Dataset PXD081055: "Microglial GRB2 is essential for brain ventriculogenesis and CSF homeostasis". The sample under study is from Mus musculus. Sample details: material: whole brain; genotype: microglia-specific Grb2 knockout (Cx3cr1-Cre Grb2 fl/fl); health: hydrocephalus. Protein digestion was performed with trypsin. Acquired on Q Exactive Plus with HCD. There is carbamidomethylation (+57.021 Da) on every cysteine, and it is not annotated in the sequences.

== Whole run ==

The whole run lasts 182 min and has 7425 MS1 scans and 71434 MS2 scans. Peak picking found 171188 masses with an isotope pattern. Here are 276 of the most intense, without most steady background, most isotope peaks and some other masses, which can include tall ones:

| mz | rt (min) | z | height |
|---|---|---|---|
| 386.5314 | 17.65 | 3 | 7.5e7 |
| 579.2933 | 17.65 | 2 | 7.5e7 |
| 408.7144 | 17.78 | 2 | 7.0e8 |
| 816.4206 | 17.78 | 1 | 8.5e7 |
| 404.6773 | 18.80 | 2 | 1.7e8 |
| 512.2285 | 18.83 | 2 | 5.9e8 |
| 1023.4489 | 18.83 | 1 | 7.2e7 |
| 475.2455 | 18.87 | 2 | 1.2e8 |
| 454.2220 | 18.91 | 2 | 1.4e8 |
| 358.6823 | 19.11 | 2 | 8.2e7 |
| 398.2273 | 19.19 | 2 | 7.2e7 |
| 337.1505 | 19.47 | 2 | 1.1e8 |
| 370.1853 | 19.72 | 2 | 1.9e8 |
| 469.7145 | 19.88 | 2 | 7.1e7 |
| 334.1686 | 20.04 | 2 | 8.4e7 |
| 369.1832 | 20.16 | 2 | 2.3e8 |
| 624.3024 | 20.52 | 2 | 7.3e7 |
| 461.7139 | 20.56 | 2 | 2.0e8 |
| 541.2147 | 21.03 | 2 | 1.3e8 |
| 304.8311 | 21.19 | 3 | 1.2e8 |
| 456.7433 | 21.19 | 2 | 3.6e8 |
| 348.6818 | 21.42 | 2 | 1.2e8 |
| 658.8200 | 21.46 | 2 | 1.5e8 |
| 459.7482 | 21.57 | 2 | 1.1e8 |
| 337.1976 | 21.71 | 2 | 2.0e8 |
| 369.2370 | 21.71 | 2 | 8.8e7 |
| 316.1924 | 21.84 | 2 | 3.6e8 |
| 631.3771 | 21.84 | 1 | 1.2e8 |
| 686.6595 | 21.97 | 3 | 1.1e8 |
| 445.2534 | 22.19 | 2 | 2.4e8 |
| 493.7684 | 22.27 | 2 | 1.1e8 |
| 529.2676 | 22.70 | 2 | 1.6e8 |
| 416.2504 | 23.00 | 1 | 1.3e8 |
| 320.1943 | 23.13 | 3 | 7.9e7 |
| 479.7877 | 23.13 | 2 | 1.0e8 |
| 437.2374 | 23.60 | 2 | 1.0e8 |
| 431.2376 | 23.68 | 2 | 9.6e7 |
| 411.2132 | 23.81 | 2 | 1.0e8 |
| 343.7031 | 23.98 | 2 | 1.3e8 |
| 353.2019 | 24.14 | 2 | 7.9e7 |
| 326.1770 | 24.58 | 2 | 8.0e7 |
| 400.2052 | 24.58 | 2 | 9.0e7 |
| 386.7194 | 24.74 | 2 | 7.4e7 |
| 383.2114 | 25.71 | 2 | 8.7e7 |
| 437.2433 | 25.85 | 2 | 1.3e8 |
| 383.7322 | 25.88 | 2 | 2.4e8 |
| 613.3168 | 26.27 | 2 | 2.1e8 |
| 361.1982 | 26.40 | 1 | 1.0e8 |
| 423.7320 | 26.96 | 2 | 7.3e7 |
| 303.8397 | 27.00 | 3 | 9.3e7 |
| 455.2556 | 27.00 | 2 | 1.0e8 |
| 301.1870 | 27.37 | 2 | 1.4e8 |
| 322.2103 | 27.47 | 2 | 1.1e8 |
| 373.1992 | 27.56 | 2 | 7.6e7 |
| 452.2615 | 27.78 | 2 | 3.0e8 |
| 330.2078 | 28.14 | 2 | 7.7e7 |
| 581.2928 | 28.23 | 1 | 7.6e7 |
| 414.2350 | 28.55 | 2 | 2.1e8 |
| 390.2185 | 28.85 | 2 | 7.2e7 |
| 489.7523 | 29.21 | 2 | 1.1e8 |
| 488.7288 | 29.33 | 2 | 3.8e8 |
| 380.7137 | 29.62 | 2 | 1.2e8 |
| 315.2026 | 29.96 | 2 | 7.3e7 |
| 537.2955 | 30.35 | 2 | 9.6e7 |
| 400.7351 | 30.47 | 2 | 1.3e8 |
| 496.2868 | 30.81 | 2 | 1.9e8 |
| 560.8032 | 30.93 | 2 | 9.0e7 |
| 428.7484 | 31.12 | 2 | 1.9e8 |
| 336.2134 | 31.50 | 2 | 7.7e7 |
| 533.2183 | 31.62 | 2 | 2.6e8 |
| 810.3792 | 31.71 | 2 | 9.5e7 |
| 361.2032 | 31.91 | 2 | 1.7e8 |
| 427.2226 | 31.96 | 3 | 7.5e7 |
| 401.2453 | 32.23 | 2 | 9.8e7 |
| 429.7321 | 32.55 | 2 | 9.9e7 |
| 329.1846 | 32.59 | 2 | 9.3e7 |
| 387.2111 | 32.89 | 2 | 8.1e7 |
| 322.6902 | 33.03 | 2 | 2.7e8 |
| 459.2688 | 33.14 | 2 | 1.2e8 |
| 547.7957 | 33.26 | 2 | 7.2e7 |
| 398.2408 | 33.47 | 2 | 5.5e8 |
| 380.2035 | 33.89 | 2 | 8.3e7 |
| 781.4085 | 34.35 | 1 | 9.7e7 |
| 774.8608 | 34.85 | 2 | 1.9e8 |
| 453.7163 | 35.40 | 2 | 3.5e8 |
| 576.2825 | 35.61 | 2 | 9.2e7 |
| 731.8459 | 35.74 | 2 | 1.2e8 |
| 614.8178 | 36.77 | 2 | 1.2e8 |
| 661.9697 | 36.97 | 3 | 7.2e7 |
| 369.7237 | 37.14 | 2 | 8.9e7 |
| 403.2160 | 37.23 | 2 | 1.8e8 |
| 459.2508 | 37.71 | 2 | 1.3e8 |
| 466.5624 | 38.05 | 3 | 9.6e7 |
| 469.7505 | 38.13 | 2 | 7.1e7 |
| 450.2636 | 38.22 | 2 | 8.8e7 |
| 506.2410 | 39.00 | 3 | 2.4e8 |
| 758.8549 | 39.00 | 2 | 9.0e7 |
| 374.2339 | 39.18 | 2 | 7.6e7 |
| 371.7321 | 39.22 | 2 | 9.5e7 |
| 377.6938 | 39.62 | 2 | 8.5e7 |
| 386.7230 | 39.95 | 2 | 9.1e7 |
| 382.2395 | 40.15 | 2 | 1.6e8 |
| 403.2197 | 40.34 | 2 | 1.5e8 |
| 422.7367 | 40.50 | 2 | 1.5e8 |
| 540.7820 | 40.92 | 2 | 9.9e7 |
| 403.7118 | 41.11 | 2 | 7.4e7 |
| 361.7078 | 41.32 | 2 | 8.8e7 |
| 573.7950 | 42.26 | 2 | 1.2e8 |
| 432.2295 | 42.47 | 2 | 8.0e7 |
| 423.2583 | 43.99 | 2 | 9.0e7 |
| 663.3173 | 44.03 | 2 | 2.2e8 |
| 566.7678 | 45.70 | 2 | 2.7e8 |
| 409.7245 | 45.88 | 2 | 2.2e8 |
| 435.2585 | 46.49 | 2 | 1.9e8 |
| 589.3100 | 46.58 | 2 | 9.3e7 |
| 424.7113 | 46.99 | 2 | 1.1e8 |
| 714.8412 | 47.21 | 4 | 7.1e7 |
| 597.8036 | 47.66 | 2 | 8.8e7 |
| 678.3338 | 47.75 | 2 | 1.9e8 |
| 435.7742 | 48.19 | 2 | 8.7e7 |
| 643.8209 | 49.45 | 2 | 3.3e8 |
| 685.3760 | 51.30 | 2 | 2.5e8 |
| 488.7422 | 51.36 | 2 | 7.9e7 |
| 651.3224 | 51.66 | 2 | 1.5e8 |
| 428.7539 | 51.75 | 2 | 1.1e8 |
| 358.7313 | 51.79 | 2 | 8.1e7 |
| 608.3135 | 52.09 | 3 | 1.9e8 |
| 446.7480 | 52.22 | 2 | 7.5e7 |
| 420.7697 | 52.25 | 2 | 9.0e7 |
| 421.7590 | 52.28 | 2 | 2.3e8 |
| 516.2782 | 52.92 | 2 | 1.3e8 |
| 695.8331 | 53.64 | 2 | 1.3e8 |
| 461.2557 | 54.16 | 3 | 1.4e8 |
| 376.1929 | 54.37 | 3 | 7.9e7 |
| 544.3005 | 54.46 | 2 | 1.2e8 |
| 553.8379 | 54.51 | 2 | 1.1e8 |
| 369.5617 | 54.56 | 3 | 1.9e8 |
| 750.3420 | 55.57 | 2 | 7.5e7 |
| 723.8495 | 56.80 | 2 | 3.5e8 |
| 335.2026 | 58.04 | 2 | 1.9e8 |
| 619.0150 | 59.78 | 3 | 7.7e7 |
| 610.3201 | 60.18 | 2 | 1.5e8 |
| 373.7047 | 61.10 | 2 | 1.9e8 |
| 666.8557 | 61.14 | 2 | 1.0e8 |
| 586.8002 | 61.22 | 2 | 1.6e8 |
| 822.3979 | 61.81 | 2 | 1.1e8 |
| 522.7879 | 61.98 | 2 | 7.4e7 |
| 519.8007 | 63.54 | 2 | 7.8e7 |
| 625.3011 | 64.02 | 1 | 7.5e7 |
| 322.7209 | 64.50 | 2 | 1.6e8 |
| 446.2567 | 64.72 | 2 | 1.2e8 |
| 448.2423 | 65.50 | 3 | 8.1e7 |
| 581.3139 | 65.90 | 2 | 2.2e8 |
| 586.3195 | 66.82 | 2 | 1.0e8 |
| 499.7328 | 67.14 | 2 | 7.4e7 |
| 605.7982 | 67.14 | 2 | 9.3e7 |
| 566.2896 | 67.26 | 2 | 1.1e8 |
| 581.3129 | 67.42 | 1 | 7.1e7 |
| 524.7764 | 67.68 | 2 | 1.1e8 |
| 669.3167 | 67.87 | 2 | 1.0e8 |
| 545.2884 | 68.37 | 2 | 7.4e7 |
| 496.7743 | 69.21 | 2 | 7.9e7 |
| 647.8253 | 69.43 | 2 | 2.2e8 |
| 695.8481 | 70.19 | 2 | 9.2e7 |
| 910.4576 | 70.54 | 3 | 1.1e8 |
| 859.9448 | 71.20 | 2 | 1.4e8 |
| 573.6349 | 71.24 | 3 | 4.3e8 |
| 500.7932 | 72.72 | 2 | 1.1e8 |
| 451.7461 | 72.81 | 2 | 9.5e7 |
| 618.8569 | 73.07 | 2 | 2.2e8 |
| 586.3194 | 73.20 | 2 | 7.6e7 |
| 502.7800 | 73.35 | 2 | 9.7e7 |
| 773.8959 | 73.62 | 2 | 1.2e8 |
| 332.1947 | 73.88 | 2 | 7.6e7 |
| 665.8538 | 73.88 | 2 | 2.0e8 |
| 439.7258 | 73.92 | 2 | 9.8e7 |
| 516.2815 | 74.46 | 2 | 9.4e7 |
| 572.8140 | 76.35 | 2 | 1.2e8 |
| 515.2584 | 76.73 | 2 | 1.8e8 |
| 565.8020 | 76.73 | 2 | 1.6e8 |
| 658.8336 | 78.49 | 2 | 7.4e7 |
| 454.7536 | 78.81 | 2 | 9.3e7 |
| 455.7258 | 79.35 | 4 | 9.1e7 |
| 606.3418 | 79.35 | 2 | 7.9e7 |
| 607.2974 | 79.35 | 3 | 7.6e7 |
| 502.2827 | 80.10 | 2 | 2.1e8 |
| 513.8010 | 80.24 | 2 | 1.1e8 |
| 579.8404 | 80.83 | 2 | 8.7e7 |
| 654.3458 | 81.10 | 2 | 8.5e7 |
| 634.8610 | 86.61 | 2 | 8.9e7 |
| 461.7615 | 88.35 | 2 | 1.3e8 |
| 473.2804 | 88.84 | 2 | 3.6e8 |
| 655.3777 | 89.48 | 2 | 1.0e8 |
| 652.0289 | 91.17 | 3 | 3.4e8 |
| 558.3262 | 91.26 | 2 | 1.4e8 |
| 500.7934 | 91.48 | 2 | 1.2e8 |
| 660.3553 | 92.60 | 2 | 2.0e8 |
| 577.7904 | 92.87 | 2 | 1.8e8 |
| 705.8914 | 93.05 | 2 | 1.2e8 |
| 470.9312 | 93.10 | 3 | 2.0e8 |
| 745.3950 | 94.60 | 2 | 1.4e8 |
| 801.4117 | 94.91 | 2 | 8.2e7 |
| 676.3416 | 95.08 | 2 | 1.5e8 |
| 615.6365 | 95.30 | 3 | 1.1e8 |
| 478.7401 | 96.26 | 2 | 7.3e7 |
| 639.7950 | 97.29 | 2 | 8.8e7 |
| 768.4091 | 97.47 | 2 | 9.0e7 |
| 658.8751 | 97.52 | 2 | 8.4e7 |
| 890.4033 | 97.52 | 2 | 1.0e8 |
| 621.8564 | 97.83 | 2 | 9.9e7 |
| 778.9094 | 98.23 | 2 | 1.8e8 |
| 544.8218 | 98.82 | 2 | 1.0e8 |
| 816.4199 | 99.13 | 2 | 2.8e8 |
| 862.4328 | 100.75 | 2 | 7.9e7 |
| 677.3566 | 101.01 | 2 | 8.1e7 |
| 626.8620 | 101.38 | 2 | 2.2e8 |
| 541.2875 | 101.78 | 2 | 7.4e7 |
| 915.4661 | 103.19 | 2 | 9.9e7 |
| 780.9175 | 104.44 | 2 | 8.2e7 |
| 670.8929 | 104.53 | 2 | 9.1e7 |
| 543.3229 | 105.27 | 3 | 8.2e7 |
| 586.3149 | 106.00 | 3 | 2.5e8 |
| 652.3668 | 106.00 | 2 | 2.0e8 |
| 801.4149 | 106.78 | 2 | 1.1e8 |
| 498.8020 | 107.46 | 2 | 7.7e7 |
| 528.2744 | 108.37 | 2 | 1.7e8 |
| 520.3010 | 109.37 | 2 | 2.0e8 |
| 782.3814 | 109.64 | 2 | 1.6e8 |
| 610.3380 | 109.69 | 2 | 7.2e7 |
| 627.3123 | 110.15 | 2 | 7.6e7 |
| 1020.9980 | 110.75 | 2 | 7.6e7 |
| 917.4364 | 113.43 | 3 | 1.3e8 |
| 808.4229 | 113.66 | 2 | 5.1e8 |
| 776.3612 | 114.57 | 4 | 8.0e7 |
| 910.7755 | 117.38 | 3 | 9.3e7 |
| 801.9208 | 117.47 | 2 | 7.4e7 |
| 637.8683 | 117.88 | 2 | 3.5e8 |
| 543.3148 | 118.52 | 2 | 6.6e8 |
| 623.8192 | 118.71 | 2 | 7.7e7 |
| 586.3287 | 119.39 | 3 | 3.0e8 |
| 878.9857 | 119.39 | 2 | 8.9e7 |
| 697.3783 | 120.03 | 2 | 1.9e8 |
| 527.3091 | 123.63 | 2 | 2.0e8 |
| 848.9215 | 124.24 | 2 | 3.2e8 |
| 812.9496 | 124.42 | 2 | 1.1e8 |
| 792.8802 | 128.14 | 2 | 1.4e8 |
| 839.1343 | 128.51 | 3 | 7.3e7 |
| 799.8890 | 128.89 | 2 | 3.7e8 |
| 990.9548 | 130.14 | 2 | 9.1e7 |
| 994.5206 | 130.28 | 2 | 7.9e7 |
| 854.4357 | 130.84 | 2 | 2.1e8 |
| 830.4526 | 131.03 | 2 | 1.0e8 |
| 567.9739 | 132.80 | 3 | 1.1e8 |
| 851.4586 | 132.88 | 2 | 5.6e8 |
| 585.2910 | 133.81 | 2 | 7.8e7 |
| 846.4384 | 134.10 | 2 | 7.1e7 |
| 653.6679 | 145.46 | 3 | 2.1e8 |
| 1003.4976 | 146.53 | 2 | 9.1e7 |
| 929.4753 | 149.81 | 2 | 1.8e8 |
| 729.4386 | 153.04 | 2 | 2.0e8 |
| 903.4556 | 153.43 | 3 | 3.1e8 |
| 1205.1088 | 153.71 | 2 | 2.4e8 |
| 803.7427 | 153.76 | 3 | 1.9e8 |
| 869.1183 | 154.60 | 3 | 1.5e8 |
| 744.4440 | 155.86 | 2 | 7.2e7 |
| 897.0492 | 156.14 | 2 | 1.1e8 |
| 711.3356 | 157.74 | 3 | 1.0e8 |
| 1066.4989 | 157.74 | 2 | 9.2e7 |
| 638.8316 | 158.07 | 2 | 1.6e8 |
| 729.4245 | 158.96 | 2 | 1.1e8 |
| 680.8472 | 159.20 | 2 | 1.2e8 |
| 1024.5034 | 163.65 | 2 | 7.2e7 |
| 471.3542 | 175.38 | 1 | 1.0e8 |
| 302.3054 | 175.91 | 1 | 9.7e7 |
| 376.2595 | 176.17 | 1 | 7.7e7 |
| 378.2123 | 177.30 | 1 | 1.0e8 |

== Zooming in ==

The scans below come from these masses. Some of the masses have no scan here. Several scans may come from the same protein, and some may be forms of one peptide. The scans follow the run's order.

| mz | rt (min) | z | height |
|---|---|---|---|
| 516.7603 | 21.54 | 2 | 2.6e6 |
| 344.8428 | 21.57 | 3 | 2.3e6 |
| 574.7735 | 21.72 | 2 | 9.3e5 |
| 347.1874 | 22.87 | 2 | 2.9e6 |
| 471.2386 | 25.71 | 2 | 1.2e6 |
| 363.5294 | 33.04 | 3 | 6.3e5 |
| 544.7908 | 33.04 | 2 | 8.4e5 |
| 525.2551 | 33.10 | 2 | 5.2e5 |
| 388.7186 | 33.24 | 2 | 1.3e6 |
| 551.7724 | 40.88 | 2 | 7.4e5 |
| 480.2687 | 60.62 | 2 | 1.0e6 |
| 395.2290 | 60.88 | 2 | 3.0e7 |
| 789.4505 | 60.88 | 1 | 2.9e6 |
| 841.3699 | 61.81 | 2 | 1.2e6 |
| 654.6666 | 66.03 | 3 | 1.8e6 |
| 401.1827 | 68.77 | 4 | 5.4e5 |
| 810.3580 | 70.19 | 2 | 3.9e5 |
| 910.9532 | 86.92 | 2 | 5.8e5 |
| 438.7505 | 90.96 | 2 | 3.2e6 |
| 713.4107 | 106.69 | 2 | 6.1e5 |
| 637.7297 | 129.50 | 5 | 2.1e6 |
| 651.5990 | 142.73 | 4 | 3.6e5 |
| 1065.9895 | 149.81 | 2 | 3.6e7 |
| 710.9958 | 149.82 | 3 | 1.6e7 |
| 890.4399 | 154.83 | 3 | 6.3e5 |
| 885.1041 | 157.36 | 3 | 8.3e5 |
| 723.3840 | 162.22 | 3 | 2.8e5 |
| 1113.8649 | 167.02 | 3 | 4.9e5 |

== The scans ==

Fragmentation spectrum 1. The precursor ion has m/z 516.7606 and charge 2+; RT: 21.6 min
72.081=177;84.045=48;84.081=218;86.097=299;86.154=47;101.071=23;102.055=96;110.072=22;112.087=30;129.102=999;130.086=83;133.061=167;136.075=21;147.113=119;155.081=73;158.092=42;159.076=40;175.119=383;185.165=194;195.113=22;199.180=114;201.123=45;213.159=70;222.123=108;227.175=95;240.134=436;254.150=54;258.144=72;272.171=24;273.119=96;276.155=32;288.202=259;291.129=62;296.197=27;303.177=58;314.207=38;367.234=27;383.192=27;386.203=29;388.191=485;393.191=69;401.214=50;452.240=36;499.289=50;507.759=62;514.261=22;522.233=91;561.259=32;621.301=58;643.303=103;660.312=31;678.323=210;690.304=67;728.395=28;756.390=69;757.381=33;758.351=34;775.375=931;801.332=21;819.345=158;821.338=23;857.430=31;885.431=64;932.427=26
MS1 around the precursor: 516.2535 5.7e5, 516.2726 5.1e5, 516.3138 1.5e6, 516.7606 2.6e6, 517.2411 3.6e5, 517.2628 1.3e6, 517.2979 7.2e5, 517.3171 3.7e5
Likeliest peptide: EKPGVESMR [0.99]
Source protein: Nck-associated protein 1 (Nckap1, P28660)
What each peak is:
72.081	Imm-V
84.045	Imm-E-H2O
84.081	Imm-K-NH3
102.055	a1+
112.087	Imm-R-NH3
155.081	int. PG
158.092	y1-NH3+
175.119	y1+
240.134	b2-H2O+
254.150	int. PGV
258.144	b2+
383.192	int. PGVE
388.191	y7++
393.191	y3+
452.240	y8++
507.759	precursor-H2O++
522.233	y4+
621.301	y5+
660.312	y6-H2O+
678.323	y6+
758.351	y7-NH3+
775.375	y7+

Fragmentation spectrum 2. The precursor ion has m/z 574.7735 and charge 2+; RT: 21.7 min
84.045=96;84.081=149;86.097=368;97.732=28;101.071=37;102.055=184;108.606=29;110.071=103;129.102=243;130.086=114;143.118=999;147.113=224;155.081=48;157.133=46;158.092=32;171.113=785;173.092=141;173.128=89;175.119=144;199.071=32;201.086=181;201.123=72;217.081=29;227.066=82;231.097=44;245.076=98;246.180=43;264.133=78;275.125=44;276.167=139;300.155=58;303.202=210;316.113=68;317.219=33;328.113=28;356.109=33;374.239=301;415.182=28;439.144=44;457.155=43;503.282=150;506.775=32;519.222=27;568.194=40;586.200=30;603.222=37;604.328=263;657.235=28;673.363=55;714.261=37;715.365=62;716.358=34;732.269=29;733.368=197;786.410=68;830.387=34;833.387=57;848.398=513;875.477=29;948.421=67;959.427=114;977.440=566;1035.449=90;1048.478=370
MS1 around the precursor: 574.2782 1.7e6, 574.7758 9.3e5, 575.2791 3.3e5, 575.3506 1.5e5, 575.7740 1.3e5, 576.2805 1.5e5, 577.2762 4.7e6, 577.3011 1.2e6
Likeliest peptide: LSDCNNQGLK [0.90]
Source protein: E3 ubiquitin ligase Rnf157 (Rnf157, Q3TEL6)
What each peak is:
84.045	Imm-Q-NH3
84.081	Imm-K-NH3
86.097	Imm-L/I
101.071	Imm-Q
129.102	y1-H2O+
130.086	y1-NH3+
147.113	y1+
173.128	a2+
201.123	b2+
317.219	y3+
673.363	y6+
833.387	y7+
948.421	y8+
1035.449	y9+

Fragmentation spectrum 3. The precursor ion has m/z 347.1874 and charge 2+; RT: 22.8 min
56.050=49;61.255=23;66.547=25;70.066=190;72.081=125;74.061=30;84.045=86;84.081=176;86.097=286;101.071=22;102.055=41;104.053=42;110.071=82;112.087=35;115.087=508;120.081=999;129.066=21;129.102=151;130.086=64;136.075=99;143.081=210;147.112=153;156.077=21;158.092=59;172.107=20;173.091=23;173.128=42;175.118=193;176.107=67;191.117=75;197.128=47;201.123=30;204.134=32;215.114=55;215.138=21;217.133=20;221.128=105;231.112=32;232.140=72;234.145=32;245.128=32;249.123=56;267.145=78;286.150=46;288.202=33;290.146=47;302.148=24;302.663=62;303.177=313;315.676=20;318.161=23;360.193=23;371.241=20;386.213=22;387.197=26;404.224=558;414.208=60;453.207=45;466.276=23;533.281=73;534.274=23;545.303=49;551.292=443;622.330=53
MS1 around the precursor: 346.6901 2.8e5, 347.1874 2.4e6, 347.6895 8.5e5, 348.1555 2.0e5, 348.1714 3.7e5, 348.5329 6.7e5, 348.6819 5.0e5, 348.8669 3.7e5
Likeliest peptide: AAFTAGR [0.99]
Source protein: Enolase-phosphatase E1 (Enoph1, Q8BGB7)
What each peak is:
74.061	Imm-T
101.071	int. AG-CO
112.087	Imm-R-NH3
115.087	a2+
120.081	Imm-F
129.066	int. AG
143.081	b2+
158.092	y1-NH3+
173.091	int. TA
175.118	y1+
215.114	y2-NH3+
221.128	int. FT-CO
231.112	int. FT-H2O
232.140	y2+
249.123	int. FT
267.145	y5-H2O++
286.150	y3-NH3+
290.146	b3+
302.663	y6-H2O++
303.177	y3+
386.213	y4-H2O+
387.197	y4-NH3+
404.224	y4+
533.281	y5-H2O+
551.292	y5+
622.330	y6+

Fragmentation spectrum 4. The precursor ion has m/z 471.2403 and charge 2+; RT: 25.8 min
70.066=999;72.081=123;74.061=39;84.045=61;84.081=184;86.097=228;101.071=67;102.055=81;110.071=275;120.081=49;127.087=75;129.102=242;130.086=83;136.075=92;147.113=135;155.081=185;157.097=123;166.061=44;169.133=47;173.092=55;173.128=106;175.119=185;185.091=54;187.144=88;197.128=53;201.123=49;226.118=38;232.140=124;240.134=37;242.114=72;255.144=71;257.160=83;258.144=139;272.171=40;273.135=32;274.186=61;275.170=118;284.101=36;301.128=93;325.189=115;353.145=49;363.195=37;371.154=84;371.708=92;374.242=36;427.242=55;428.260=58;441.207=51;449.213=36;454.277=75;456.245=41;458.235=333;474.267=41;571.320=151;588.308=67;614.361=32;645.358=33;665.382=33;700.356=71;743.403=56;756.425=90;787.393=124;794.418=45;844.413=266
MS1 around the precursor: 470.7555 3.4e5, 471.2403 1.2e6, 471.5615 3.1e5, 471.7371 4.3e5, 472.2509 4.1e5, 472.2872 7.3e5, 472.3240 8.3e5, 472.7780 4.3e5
Likeliest peptide: PGSELPEGR [0.99]
Source protein: Neural cell adhesion molecule L1-like protein (Chl1, P70232)
What each peak is:
70.066	Imm-P
84.045	Imm-E-H2O
86.097	Imm-L/I
102.055	Imm-E
127.087	a2+
155.081	b2+
175.119	y1+
232.140	y2+
242.114	b3+
353.145	b4-H2O+
371.154	b4+
441.207	y4-NH3+
458.235	y4+
571.320	y5+
700.356	y6+
787.393	y7+
844.413	y8+

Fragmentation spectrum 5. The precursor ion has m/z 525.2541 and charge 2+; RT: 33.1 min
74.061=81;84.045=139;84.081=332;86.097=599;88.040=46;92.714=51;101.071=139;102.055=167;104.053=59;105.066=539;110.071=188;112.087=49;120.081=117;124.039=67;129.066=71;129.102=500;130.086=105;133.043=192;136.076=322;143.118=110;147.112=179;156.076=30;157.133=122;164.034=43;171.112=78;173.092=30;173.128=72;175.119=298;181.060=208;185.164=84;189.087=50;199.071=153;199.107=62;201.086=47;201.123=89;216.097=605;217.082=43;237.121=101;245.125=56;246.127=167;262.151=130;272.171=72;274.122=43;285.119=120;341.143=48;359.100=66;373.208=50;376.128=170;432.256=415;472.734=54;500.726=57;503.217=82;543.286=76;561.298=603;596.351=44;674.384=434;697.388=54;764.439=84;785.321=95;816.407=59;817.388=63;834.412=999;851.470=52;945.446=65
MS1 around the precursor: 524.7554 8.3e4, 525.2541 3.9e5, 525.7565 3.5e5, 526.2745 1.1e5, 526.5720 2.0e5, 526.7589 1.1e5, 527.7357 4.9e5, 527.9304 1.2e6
Likeliest peptide: SQCIEGISR [0.99]
Source protein: Phosphofurin acidic cluster sorting protein 2 (Pacs2, Q3V3Q7)
What each peak is:
84.045	Imm-E-H2O
86.097	Imm-L/I
101.071	Imm-Q
102.055	Imm-E
112.087	Imm-R-NH3
133.043	Imm-C(cam)
143.118	int. GI-CO
171.112	int. GI
173.128	int. IS-CO
175.119	y1+
199.071	b2-NH3+
201.123	int. IS
216.097	b2+
245.125	y2-NH3+
246.127	int. CI-CO
262.151	y2+
274.122	int. CI
359.100	b3-NH3+
376.128	b3+
432.256	y4+
472.734	y8-H2O++
543.286	y5-H2O+
561.298	y5+
674.384	y6+
816.407	y7-H2O+
817.388	y7-NH3+
834.412	y7+
945.446	y8-NH3+

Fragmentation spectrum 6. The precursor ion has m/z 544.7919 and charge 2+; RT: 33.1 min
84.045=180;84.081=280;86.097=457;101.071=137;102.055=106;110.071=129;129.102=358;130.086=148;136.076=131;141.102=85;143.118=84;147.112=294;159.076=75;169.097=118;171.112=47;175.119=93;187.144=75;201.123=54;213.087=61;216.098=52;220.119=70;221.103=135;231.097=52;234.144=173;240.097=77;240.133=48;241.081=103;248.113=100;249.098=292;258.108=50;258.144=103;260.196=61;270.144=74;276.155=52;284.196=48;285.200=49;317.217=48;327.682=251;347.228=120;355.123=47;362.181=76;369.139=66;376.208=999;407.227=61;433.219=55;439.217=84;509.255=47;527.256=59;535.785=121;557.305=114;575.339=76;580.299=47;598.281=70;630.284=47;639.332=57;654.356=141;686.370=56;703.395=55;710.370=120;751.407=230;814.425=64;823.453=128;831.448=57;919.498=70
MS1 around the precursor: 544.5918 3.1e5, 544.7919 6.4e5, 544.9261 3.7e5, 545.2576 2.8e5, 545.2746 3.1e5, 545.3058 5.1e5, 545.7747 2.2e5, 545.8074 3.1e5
Likeliest peptide: QHLASIYEK [0.99]
Source protein: COP9 signalosome complex subunit 4 (Cops4, O88544)
What each peak is:
84.045	Imm-E-H2O
84.081	Imm-K-NH3
86.097	Imm-L/I
101.071	a1+
102.055	Imm-E
110.071	Imm-H
129.102	y1-H2O+
130.086	y1-NH3+
136.076	Imm-Y
147.112	y1+
248.113	b2-H2O+
249.098	b2-NH3+
258.144	y2-H2O+
276.155	y2+
362.181	b3-NH3+
433.219	b4-NH3+
439.217	y3+
535.785	precursor-H2O++
639.332	y5+
710.370	y6+
823.453	y7+

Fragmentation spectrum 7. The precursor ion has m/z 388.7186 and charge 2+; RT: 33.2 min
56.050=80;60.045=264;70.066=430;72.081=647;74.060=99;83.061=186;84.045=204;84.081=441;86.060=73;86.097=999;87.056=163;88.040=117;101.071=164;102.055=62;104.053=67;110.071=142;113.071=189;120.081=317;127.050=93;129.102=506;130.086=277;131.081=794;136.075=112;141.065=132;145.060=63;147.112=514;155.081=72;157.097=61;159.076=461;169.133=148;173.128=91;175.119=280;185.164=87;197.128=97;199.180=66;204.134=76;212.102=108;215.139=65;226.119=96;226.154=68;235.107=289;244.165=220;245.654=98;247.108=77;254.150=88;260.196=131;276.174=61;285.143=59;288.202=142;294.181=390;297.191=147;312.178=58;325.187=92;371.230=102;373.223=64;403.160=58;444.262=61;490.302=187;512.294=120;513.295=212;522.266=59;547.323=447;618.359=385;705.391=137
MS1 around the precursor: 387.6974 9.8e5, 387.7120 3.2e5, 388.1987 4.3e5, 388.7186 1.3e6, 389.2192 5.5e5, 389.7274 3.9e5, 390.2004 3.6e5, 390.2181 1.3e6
Likeliest peptide: ASAGPVFK [0.99]
Source protein: Cold shock domain-containing protein C2 (Csdc2, Q91YQ3)
What each peak is:
60.045	Imm-S
70.066	Imm-P
72.081	Imm-V
84.081	Imm-K-NH3
120.081	Imm-F
129.102	y1-H2O+
130.086	y1-NH3+
131.081	a2+
141.065	b2-H2O+
147.112	y1+
155.081	int. GP
159.076	b2+
169.133	int. PV-CO
197.128	int. PV
212.102	b3-H2O+
226.119	int. AGP
245.654	y4++
254.150	int. GPV
294.181	y2+
325.187	int. AGPV
490.302	y4+
547.323	y5+
618.359	y6+
705.391	y7+

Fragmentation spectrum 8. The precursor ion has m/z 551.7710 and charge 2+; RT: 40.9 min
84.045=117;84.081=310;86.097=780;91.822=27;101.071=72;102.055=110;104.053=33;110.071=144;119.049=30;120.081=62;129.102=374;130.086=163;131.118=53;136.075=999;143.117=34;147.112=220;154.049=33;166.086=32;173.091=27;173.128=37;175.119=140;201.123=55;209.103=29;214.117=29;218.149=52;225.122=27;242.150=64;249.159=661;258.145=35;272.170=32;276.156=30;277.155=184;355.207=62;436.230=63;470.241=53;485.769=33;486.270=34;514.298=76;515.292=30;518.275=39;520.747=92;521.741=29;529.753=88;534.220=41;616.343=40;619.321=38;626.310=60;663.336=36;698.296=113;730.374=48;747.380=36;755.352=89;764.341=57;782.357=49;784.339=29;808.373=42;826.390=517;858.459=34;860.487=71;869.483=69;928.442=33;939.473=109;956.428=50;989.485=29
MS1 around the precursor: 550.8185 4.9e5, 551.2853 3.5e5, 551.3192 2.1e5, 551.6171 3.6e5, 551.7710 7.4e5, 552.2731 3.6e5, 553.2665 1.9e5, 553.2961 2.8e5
Likeliest peptide: YLAEVATGEK and a sodium ion in place of a proton (+21.982 Da), position not fixed by the fragments [0.90]
Source protein: 14-3-3 protein gamma (Ywhag, P61982)
What each peak is:
84.045	Imm-E-H2O
84.081	Imm-K-NH3
86.097	Imm-L/I
102.055	Imm-E
129.102	y1-H2O+
130.086	y1-NH3+
136.075	Imm-Y
147.112	y1+
173.091	int. AT
249.159	a2+
258.145	y2-H2O+
276.156	y2+
277.155	b2+
470.241	y9++
755.352	y7+
808.373	y8-H2O+
826.390	y8+
928.442	a9+
939.473	y9+
956.428	b9+

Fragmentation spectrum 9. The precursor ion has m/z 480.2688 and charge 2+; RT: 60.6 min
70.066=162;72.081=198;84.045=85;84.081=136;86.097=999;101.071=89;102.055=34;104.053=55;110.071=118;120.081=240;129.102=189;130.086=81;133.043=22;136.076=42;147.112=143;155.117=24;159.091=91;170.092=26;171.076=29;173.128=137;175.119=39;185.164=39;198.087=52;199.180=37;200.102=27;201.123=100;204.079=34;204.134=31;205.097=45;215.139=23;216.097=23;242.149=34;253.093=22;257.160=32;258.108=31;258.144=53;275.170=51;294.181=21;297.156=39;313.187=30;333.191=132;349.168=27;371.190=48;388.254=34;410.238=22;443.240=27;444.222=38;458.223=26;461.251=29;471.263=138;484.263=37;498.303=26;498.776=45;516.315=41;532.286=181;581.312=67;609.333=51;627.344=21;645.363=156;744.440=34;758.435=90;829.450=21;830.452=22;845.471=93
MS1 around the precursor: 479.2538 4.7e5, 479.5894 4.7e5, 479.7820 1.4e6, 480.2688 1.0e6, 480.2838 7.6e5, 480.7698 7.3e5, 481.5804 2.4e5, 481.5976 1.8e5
Likeliest peptide: QSVIAQWK [0.99]
Source protein: Fatty-acid amide hydrolase 1 (Faah, O08914)
What each peak is:
72.081	Imm-V
84.045	Imm-Q-NH3
84.081	Imm-K-NH3
86.097	Imm-L/I
101.071	a1+
129.102	y1-H2O+
130.086	y1-NH3+
147.112	y1+
159.091	Imm-W
198.087	b2-H2O+
200.102	int. AQ
216.097	b2+
297.156	b3-H2O+
313.187	int. IAQ
333.191	y2+
410.238	b4-H2O+
443.240	y3-H2O+
444.222	y3-NH3+
461.251	y3+
471.263	precursor-H2O++
532.286	y4+
609.333	b6-H2O+
627.344	b6+
645.363	y5+
744.440	y6+
Likely interfering peptide: LSLEQIQK, 2+, precursor 479.78. Ions: b2+ 201.123, y2+ 275.170, y3+ 388.254, y4+ 516.315, y6+ 758.435, y7+ 845.471

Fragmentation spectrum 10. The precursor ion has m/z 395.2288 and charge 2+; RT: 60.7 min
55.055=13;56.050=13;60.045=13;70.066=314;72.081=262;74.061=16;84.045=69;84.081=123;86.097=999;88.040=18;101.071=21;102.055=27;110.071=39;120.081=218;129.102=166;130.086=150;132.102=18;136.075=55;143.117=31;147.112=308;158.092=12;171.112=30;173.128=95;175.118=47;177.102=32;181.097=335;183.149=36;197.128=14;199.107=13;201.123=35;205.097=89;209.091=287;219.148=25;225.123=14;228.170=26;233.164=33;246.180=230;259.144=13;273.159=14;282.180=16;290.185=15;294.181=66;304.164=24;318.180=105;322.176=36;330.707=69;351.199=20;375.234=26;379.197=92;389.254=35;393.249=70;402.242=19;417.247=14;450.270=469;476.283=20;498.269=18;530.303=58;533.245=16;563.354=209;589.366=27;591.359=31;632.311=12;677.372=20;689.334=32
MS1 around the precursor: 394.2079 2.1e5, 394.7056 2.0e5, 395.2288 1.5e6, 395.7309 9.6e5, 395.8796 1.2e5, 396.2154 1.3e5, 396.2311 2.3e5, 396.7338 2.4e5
Likeliest peptide: EPLGFVK [0.99]
Source protein: Synaptophysin (Syp, Q62277)
What each peak is:
70.066	Imm-P
72.081	Imm-V
84.045	Imm-E-H2O
84.081	Imm-K-NH3
86.097	Imm-L/I
102.055	a1+
120.081	Imm-F
129.102	y1-H2O+
130.086	y1-NH3+
143.117	int. LG-CO
147.112	y1+
171.112	int. LG
177.102	int. GF-CO
199.107	a2+
205.097	int. GF
209.091	b2-H2O+
228.170	y2-H2O+
246.180	y2+
282.180	y5++
304.164	int. GFV
318.180	int. LGF
322.176	b3-H2O+
330.707	y6++
379.197	b4-H2O+
393.249	y3+
417.247	int. LGFV
450.270	y4+
563.354	y5+

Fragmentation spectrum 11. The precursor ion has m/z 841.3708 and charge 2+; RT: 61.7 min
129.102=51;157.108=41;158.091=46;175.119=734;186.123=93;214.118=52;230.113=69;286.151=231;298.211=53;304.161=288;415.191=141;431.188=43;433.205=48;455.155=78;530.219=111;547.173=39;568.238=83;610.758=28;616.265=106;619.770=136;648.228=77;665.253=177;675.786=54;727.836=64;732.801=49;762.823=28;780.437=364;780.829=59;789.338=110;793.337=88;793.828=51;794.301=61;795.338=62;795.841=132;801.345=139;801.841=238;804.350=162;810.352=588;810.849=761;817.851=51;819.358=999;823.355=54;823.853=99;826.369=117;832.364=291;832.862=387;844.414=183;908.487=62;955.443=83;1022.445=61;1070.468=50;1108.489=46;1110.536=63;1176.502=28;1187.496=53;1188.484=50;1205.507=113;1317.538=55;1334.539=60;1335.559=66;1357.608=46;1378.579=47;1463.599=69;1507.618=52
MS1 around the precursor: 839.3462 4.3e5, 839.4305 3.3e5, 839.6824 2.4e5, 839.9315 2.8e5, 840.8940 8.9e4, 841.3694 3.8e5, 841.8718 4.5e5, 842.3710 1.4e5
Likeliest peptide: NVTELNEPLSNEER + a calcium ion in place of two protons (+37.947 Da) (site open) [0.40]
Source protein: 14-3-3 protein gamma (Ywhag, P61982), if the peptide is right
What each peak is:
157.108	y1-H2O+
158.091	y1-NH3+
175.119	y1+
186.123	a2+
214.118	b2+
286.151	y2-H2O+
304.161	y2+
415.191	y3-H2O+
433.205	y3+
530.219	y4-NH3+
616.265	y5-H2O+
832.364	precursor-H2O++
832.862	precursor-NH3++
844.414	y7+
955.443	y8-H2O+
1070.468	y9-NH3+
1378.579	b12+
1507.618	b13+

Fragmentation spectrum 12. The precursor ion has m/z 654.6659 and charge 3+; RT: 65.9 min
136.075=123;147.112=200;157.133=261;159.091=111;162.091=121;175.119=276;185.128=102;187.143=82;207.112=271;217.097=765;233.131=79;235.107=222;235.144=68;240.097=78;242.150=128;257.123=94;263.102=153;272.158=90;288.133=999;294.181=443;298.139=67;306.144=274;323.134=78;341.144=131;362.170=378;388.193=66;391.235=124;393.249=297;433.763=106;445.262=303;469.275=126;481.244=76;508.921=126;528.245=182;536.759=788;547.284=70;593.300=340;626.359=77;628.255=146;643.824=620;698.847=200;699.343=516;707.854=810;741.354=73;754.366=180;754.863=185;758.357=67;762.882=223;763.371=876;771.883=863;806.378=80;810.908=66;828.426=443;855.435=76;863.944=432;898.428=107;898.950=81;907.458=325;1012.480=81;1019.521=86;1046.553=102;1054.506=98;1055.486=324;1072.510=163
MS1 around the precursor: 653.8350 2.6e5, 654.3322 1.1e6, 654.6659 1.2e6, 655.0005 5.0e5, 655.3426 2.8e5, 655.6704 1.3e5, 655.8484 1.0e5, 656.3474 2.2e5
Likeliest peptide: no confident match

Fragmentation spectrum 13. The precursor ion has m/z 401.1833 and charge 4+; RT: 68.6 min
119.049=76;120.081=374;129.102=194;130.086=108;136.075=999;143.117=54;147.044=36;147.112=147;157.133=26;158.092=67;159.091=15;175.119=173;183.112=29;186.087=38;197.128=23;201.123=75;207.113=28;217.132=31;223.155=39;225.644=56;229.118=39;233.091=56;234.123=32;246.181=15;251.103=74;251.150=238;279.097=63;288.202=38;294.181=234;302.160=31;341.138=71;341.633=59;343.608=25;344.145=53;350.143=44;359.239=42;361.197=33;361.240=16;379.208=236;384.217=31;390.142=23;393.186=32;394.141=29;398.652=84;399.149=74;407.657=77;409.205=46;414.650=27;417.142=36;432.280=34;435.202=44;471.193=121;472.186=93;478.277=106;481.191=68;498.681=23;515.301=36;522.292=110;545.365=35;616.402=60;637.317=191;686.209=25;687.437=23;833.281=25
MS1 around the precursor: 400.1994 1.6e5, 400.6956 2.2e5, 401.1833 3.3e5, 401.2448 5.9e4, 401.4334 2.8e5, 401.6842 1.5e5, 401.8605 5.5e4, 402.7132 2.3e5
Likeliest peptide: LHQVYFDAPSCVK + a calcium ion in place of two protons (+37.947 Da) (site open) [0.90]
Source protein: Synaptophysin (Syp, Q62277)
What each peak is:
120.081	Imm-F
129.102	y1-H2O+
130.086	y1-NH3+
136.075	Imm-Y
147.112	y1+
223.155	a2+
246.181	y2+
251.150	b2+
361.197	b3-H2O+
379.208	b3+
398.652	y7-H2O++
407.657	y7++
471.193	b7++
472.186	y8-H2O++
478.277	b4+
481.191	y8++

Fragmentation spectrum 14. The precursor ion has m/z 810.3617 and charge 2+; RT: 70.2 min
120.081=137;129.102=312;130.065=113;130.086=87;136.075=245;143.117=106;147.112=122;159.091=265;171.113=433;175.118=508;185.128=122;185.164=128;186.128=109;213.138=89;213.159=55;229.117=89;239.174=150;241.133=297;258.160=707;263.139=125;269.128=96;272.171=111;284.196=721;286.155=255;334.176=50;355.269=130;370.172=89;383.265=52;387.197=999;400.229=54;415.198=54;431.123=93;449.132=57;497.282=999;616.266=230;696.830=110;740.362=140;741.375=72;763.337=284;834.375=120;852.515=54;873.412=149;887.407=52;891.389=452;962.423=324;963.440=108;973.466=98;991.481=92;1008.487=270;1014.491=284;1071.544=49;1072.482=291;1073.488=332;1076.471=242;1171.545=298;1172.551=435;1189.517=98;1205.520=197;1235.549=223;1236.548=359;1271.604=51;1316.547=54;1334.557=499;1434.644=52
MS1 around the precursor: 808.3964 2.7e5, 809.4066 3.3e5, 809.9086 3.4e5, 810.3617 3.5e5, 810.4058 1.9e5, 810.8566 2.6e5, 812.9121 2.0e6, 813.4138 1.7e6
Likeliest peptide: WVEENAGAFGGDPDR [0.99]
Source protein: Neuroligin 4-like (Nlgn4l, B0F2B4)
What each peak is:
120.081	Imm-F
159.091	Imm-W
175.118	y1+
258.160	a2+
286.155	b2+
370.172	y3-NH3+
387.197	y3+
415.198	b3+
616.266	y6+
763.337	y7+
834.375	y8+
891.389	y9+
962.423	y10+
1076.471	y11+
1205.520	y12+
1316.547	y13-H2O+
1334.557	y13+
Likely interfering peptide: VALVYGQM(ox)NEPPGAR, 2+, precursor 809.41. Ions: b2+ 171.113, b3+ 284.196, b4+ 383.265, y4+ 400.229, y5+ 497.282, y7+ 740.362, y8+ 887.407, y10+ 1072.482, y11+ 1235.549

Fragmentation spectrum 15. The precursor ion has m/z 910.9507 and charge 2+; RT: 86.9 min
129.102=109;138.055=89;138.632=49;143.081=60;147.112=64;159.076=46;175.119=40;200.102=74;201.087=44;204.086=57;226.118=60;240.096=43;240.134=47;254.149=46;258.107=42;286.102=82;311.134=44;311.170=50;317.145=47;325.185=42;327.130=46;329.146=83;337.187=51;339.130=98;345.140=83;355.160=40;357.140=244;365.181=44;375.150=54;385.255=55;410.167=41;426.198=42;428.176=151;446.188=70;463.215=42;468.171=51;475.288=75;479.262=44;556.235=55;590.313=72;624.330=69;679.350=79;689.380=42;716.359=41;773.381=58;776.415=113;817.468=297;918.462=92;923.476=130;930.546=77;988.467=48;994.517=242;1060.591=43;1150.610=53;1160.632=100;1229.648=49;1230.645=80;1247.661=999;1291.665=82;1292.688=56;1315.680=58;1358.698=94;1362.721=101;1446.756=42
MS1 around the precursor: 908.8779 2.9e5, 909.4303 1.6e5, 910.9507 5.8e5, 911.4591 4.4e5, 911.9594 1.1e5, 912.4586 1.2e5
Likeliest peptide: ESSAAQPGVAFSVDNTIK [0.99]
Source protein: Leucine-rich repeat protein SHOC-2 (Shoc2, Q8R378)
What each peak is:
129.102	y1-H2O+
143.081	int. AA
147.112	y1+
159.076	int. SA
200.102	int. AQ
226.118	int. QP
254.149	int. PGV
286.102	b3-H2O+
317.145	int. SSAA
325.185	int. PGVA
329.146	int. VDN
357.140	b4-H2O+
375.150	b4+
428.176	b5-H2O+
446.188	b5+
475.288	y4+
556.235	b6-H2O+
590.313	y5+
624.330	y12++
679.350	y13-H2O++
689.380	y6+
776.415	y7+
923.476	y8+
994.517	y9+
1150.610	y11+
1229.648	y12-H2O+
1230.645	y12-NH3+
1247.661	y12+
1358.698	y13-NH3+
1446.756	y14+

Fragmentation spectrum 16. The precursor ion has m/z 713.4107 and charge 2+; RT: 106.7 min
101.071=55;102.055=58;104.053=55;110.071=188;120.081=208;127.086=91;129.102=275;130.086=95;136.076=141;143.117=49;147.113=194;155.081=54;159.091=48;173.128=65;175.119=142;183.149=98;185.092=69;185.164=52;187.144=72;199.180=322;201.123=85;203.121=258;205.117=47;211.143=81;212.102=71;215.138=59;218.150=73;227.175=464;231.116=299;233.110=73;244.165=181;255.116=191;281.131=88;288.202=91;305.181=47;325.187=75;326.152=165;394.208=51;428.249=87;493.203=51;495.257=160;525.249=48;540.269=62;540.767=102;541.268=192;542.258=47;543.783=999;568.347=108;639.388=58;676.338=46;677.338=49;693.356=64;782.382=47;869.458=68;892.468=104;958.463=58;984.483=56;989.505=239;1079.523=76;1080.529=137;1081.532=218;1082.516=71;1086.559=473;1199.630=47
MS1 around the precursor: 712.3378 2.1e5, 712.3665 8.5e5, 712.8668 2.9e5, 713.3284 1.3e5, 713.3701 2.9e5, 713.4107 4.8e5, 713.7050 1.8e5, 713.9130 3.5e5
Likeliest peptide: LLLPPAQMGSLSAK [0.99]
Source protein: Neural cell adhesion molecule L1-like protein (Chl1, P70232)
What each peak is:
101.071	Imm-Q
104.053	Imm-M
129.102	y1-H2O+
130.086	y1-NH3+
147.113	y1+
183.149	int. LP-CO
199.180	a2+
201.123	y2-NH3+
211.143	int. LP
218.150	y2+
227.175	b2+
305.181	y3+
394.208	int. PPAQ
495.257	y10++
525.249	int. PPAQM
543.783	y11++
676.338	y7-NH3+
693.356	y7+
989.505	y10+
1086.559	y11+

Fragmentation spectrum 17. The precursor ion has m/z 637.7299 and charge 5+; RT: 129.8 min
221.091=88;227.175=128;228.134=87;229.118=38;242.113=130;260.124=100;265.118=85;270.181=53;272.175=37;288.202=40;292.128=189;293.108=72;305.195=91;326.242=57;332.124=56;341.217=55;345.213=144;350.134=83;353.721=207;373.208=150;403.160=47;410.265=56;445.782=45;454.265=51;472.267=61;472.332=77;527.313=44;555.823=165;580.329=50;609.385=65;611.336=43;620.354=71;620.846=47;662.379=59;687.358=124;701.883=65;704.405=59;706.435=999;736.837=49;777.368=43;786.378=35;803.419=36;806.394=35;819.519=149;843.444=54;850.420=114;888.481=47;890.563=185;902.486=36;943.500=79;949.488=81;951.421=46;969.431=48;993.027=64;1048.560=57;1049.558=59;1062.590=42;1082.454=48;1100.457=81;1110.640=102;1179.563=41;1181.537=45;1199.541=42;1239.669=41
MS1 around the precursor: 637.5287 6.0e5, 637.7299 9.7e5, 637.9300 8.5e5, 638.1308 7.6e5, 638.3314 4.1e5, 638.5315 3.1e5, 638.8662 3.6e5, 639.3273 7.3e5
Likeliest peptide: no confident match

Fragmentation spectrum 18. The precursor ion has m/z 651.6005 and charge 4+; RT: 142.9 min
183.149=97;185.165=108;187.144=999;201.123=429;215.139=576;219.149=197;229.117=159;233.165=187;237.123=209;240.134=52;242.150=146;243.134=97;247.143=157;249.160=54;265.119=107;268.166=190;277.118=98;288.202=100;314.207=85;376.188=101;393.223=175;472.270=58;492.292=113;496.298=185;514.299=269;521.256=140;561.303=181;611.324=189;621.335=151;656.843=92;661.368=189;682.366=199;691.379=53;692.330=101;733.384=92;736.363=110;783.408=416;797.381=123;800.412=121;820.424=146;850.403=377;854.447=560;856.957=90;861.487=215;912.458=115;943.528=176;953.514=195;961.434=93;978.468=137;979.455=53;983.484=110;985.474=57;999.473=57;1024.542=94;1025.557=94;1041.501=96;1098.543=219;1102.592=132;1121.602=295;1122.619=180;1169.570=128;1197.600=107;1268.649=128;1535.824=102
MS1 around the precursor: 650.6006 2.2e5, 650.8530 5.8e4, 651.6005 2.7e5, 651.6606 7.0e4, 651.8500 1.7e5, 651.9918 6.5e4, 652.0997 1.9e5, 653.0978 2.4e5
Likeliest peptide: TLVALFTDHQWVAPAVATADLHAR [0.99]
Source protein: Neuroligin 4-like (Nlgn4l, B0F2B4)
What each peak is:
187.144	a2+
201.123	int. DL-CO
215.139	b2+
229.117	int. DL
240.134	int. APA
242.150	int. AVA
268.166	int. VAP
314.207	b3+
496.298	y4+
561.303	y11++
611.324	y5+
656.843	b11++
682.366	y6+
783.408	y7+
854.447	y8+
953.514	y9+
1024.542	y10+
1121.602	y11+

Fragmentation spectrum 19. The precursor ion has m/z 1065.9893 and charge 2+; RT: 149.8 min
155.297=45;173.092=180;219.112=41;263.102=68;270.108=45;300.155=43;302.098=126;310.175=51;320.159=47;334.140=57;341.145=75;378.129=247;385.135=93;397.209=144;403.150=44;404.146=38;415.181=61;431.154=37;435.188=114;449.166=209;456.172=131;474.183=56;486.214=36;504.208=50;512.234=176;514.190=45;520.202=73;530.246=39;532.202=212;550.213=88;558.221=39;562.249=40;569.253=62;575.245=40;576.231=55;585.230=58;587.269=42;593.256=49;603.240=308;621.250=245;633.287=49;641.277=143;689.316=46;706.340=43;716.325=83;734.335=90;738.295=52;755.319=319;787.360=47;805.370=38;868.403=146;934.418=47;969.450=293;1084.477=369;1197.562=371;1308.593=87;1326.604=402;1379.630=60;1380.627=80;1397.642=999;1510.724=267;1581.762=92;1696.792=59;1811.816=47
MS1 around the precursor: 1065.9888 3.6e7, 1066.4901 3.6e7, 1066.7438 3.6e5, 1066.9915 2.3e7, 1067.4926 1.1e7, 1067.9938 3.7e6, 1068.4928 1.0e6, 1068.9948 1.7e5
Likeliest peptide: TAFDDAIAELDTLNEDSYK [0.99]
Source protein: 14-3-3 protein gamma (Ywhag, P61982)
What each peak is:
173.092	b2+
219.112	int. AF
263.102	int. FD
300.155	int. DAI
302.098	int. DDA
310.175	y2+
320.159	b3+
334.140	int. AFD
378.129	int. FDD
397.209	y3+
415.181	int. DDAI
435.188	b4+
449.166	int. AFDD
512.234	y4+
532.202	b5-H2O+
550.213	b5+
593.256	a6+
603.240	b6-H2O+
621.250	b6+
641.277	y5+
706.340	a7+
716.325	b7-H2O+
734.335	b7+
738.295	y6-NH3+
755.319	y6+
787.360	b8-H2O+
805.370	b8+
868.403	y7+
934.418	b9+
969.450	y8+
1084.477	y9+
1197.562	y10+
1308.593	y11-H2O+
1326.604	y11+
1379.630	y12-H2O+
1380.627	y12-H2O+ M+1
1397.642	y12+
1510.724	y13+
1581.762	y14+
1696.792	y15+
1811.816	y16+

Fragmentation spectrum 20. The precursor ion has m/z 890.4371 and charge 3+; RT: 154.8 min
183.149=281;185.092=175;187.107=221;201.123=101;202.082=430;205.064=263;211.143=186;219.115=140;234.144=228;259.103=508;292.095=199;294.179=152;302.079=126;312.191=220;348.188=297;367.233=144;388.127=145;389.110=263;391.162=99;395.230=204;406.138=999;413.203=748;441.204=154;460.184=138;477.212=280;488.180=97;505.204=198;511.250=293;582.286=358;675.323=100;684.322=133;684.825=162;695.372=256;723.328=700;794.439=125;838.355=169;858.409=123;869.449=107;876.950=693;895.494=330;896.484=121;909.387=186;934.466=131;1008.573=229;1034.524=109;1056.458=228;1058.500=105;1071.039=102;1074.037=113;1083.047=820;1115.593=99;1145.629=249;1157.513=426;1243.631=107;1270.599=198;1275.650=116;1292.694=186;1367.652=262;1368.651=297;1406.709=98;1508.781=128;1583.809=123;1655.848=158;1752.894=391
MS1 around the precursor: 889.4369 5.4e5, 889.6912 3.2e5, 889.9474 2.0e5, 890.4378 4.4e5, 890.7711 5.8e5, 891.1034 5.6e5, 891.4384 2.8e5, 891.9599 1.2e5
Likeliest peptide: NSGM(ox)VPSLDPFSEFHLTVLAYNSK [0.99]
Source protein: Neural cell adhesion molecule L1-like protein (Chl1, P70232)
What each peak is:
185.092	int. PS
201.123	int. SL
202.082	b2+
205.064	int. GM(ox)
234.144	y2+
259.103	b3+
292.095	int. SGM(ox)
348.188	y3+
388.127	b4-H2O+
389.110	b4-NH3+
391.162	int. SGM(ox)V
406.138	b4+
413.203	int. PSLD
477.212	a5+
488.180	b5-NH3+
505.204	b5+
511.250	y4+
582.286	y5+
695.372	y6+
794.439	y7+
876.950	y15++
895.494	y8+
934.466	y16++
1008.573	y9+
1034.524	y18++
1074.037	y19-H2O++
1083.047	y19++
1145.629	y10+
1292.694	y11+
1508.781	y13+
1655.848	y14+
1752.894	y15+

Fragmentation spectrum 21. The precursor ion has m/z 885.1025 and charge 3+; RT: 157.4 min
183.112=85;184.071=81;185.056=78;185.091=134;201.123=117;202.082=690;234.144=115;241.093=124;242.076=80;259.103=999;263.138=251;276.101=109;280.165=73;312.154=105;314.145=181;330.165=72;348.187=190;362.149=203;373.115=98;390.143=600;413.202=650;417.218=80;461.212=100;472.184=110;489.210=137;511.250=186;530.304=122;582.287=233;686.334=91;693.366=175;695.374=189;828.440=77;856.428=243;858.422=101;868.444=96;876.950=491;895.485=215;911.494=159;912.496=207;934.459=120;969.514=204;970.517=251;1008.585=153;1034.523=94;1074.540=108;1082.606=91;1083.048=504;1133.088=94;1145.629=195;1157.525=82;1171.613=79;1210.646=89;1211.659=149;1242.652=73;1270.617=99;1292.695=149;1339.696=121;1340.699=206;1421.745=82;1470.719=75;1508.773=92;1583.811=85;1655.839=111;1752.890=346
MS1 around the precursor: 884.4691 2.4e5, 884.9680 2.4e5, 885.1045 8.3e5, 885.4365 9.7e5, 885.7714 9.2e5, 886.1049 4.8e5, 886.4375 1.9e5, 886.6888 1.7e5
Against scan 20, this peptide measures about 16.00 Da lighter. Shared peaks include scan 20's y11+, y13+, y14+, y15+, y15++, y16++, y18++ and y19++. Moved by the same mass: that scan's b4+ to 390.143, b5+ to 489.210.
Likeliest peptide: NSGMVPSLDPFSEFHLTVLAYNSK [0.99]
Source protein: Neural cell adhesion molecule L1-like protein (Chl1, P70232)
What each peak is:
183.112	int. SL-H2O
184.071	b2-H2O+
185.056	b2-NH3+
185.091	int. PS
201.123	int. SL
202.082	b2+
234.144	y2+
241.093	b3-H2O+
242.076	b3-NH3+
259.103	b3+
276.101	int. SGM
348.187	y3+
362.149	a4+
373.115	b4-NH3+
390.143	b4+
413.202	int. PSLD
472.184	b5-NH3+
489.210	b5+
511.250	y4+
582.287	y5+
695.374	y6+
868.444	y15-NH3++
876.950	y15++
895.485	y8+
934.459	y16++
1034.523	y18++
1074.540	y19-NH3++
1083.048	y19++
1145.629	y10+
1292.695	y11+
1421.745	y12+
1508.773	y13+
1655.839	y14+
1752.890	y15+

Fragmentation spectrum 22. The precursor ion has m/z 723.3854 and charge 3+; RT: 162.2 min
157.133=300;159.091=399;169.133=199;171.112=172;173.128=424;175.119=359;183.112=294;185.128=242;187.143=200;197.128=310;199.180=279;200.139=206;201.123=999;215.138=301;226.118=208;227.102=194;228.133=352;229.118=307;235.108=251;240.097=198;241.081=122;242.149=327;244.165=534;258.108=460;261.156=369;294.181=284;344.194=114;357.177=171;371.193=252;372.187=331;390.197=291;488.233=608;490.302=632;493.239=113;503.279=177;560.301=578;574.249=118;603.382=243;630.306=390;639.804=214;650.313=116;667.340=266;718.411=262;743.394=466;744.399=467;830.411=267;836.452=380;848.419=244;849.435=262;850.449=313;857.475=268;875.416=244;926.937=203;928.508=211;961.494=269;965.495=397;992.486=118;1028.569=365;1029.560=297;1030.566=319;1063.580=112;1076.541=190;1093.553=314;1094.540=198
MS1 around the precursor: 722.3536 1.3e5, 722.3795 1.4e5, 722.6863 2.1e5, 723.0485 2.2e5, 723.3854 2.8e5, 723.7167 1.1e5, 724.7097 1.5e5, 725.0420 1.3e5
Likeliest peptide: QVVDGVSYLLQEIYGIENK as its M+1 isotope [0.99]
Source protein: E3 ubiquitin ligase Rnf157 (Rnf157, Q3TEL6)
What each peak is:
200.139	a2+
228.133	b2+
261.156	y2+
357.177	int. IEN
371.193	int. LQE
372.187	y3-H2O+
390.197	y3+
503.279	y4+
560.301	y5+
667.340	b7-H2O+
830.411	b8-H2O+
836.452	y7+
848.419	b8+
961.494	b9+
965.495	y8+
1076.541	y9-NH3+
1093.553	y9+

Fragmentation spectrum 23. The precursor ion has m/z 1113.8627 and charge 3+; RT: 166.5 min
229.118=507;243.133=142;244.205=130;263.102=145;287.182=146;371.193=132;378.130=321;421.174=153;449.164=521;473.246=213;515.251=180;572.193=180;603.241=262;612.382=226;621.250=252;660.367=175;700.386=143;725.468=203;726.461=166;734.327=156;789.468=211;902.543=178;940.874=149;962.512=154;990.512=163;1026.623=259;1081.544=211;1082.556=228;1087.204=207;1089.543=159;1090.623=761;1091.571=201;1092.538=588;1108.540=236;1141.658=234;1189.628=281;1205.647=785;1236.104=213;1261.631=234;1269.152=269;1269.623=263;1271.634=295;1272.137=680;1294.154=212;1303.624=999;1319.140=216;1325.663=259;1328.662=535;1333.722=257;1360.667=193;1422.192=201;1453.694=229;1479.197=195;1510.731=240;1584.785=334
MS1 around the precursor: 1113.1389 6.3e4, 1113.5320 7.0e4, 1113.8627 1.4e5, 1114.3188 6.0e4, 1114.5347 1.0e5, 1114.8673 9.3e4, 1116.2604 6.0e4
Likeliest peptide: TAFDDAIAELDTLNEDSYKDSTLIM(ox)QLLR with a sodium ion in place of a proton (+21.982 Da); the site is not settled [0.40]
Source protein: 14-3-3 protein gamma (Ywhag, P61982), if the peptide is right
What each peak is:
371.193	int. DAIA
378.130	int. FDD
449.164	int. AFDD
603.241	b6-H2O+
612.382	y5-CH4SO+
621.250	b6+
725.468	y6-CH4SO+
734.327	b7+
789.468	y6+
902.543	y7+
1026.623	y9-CH4SO+
1089.543	y18++
1090.623	y9+
1141.658	y10-CH4SO+
1205.647	y10+
1271.634	y22-CH4SO++
1272.137	y22-CH4SO++ M+1
1303.624	y22++
1333.722	y11+
1510.731	y26++

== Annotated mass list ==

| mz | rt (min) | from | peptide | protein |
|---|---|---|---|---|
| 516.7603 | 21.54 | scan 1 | EKPGVESMR | Nckap1 |
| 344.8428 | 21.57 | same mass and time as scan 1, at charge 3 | EKPGVESMR | Nckap1 |
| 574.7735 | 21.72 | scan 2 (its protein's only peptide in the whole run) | LSDCNNQGLK | Rnf157 (rests on one peptide) |
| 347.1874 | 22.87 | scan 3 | AAFTAGR | Enoph1 |
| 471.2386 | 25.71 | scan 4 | PGSELPEGR | Chl1 |
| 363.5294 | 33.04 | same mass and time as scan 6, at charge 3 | QHLASIYEK | Cops4 |
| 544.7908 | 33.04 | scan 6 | QHLASIYEK | Cops4 |
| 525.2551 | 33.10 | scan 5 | SQCIEGISR | Pacs2 |
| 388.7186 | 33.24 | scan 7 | ASAGPVFK | Csdc2 |
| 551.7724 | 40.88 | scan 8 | YLAEVATGEK with a sodium ion in place of a proton (+21.982 Da); the site is not settled | Ywhag |
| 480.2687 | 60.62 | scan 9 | QSVIAQWK | Faah |
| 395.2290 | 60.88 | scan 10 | EPLGFVK | Syp |
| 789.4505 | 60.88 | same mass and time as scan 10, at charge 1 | EPLGFVK | Syp |
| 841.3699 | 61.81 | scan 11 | NVTELNEPLSNEER and a calcium ion in place of two protons (+37.947 Da), position not fixed by the fragments (only a guess) | Ywhag, if the peptide is right |
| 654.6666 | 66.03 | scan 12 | no label | - |
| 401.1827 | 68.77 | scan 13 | LHQVYFDAPSCVK plus a calcium ion in place of two protons (+37.947 Da), site not determined | Syp |
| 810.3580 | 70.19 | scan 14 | WVEENAGAFGGDPDR | Nlgn4l |
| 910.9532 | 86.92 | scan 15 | ESSAAQPGVAFSVDNTIK | Shoc2 |
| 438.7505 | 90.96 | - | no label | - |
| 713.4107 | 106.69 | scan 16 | LLLPPAQMGSLSAK | Chl1 |
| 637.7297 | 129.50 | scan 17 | no label | - |
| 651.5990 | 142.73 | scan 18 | TLVALFTDHQWVAPAVATADLHAR | Nlgn4l |
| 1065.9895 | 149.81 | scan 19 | TAFDDAIAELDTLNEDSYK | Ywhag |
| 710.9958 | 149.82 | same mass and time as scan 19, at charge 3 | TAFDDAIAELDTLNEDSYK | Ywhag |
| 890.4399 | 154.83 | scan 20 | NSGM(ox)VPSLDPFSEFHLTVLAYNSK | Chl1 |
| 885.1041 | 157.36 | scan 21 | NSGMVPSLDPFSEFHLTVLAYNSK | Chl1 |
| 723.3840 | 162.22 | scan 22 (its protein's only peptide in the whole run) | QVVDGVSYLLQEIYGIENK as its M+1 isotope | Rnf157 (rests on one peptide) |
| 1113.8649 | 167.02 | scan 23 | TAFDDAIAELDTLNEDSYKDSTLIM(ox)QLLR + a sodium ion in place of a proton (+21.982 Da) (site open) (only a guess) | Ywhag, if the peptide is right |

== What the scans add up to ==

- Scans 2 and 22: 2 peptides of E3 ubiquitin ligase Rnf157 (Rnf157, Q3TEL6). These scans cover residues 239-257 and 419-428 of its 685 residues.
- Scans 4, 16, 20 and 21: 3 peptides of Neural cell adhesion molecule L1-like protein (Chl1, P70232). These scans cover residues 237-250, 277-285 and 875-898 of its 1209 residues.
- Scans 8 and 19: 2 peptides of 14-3-3 protein gamma (Ywhag, P61982). These scans cover residues 133-142 and 199-217 of its 247 residues. Scans 11 and 23 may belong here too.
- Scans 10 and 13: 2 peptides of Synaptophysin (Syp, Q62277). These scans cover residues 24-30 and 77-89 of its 314 residues.
- Scans 14 and 18: 2 peptides of Neuroligin 4-like (Nlgn4l, B0F2B4). These scans cover residues 242-256 and 490-513 of its 945 residues.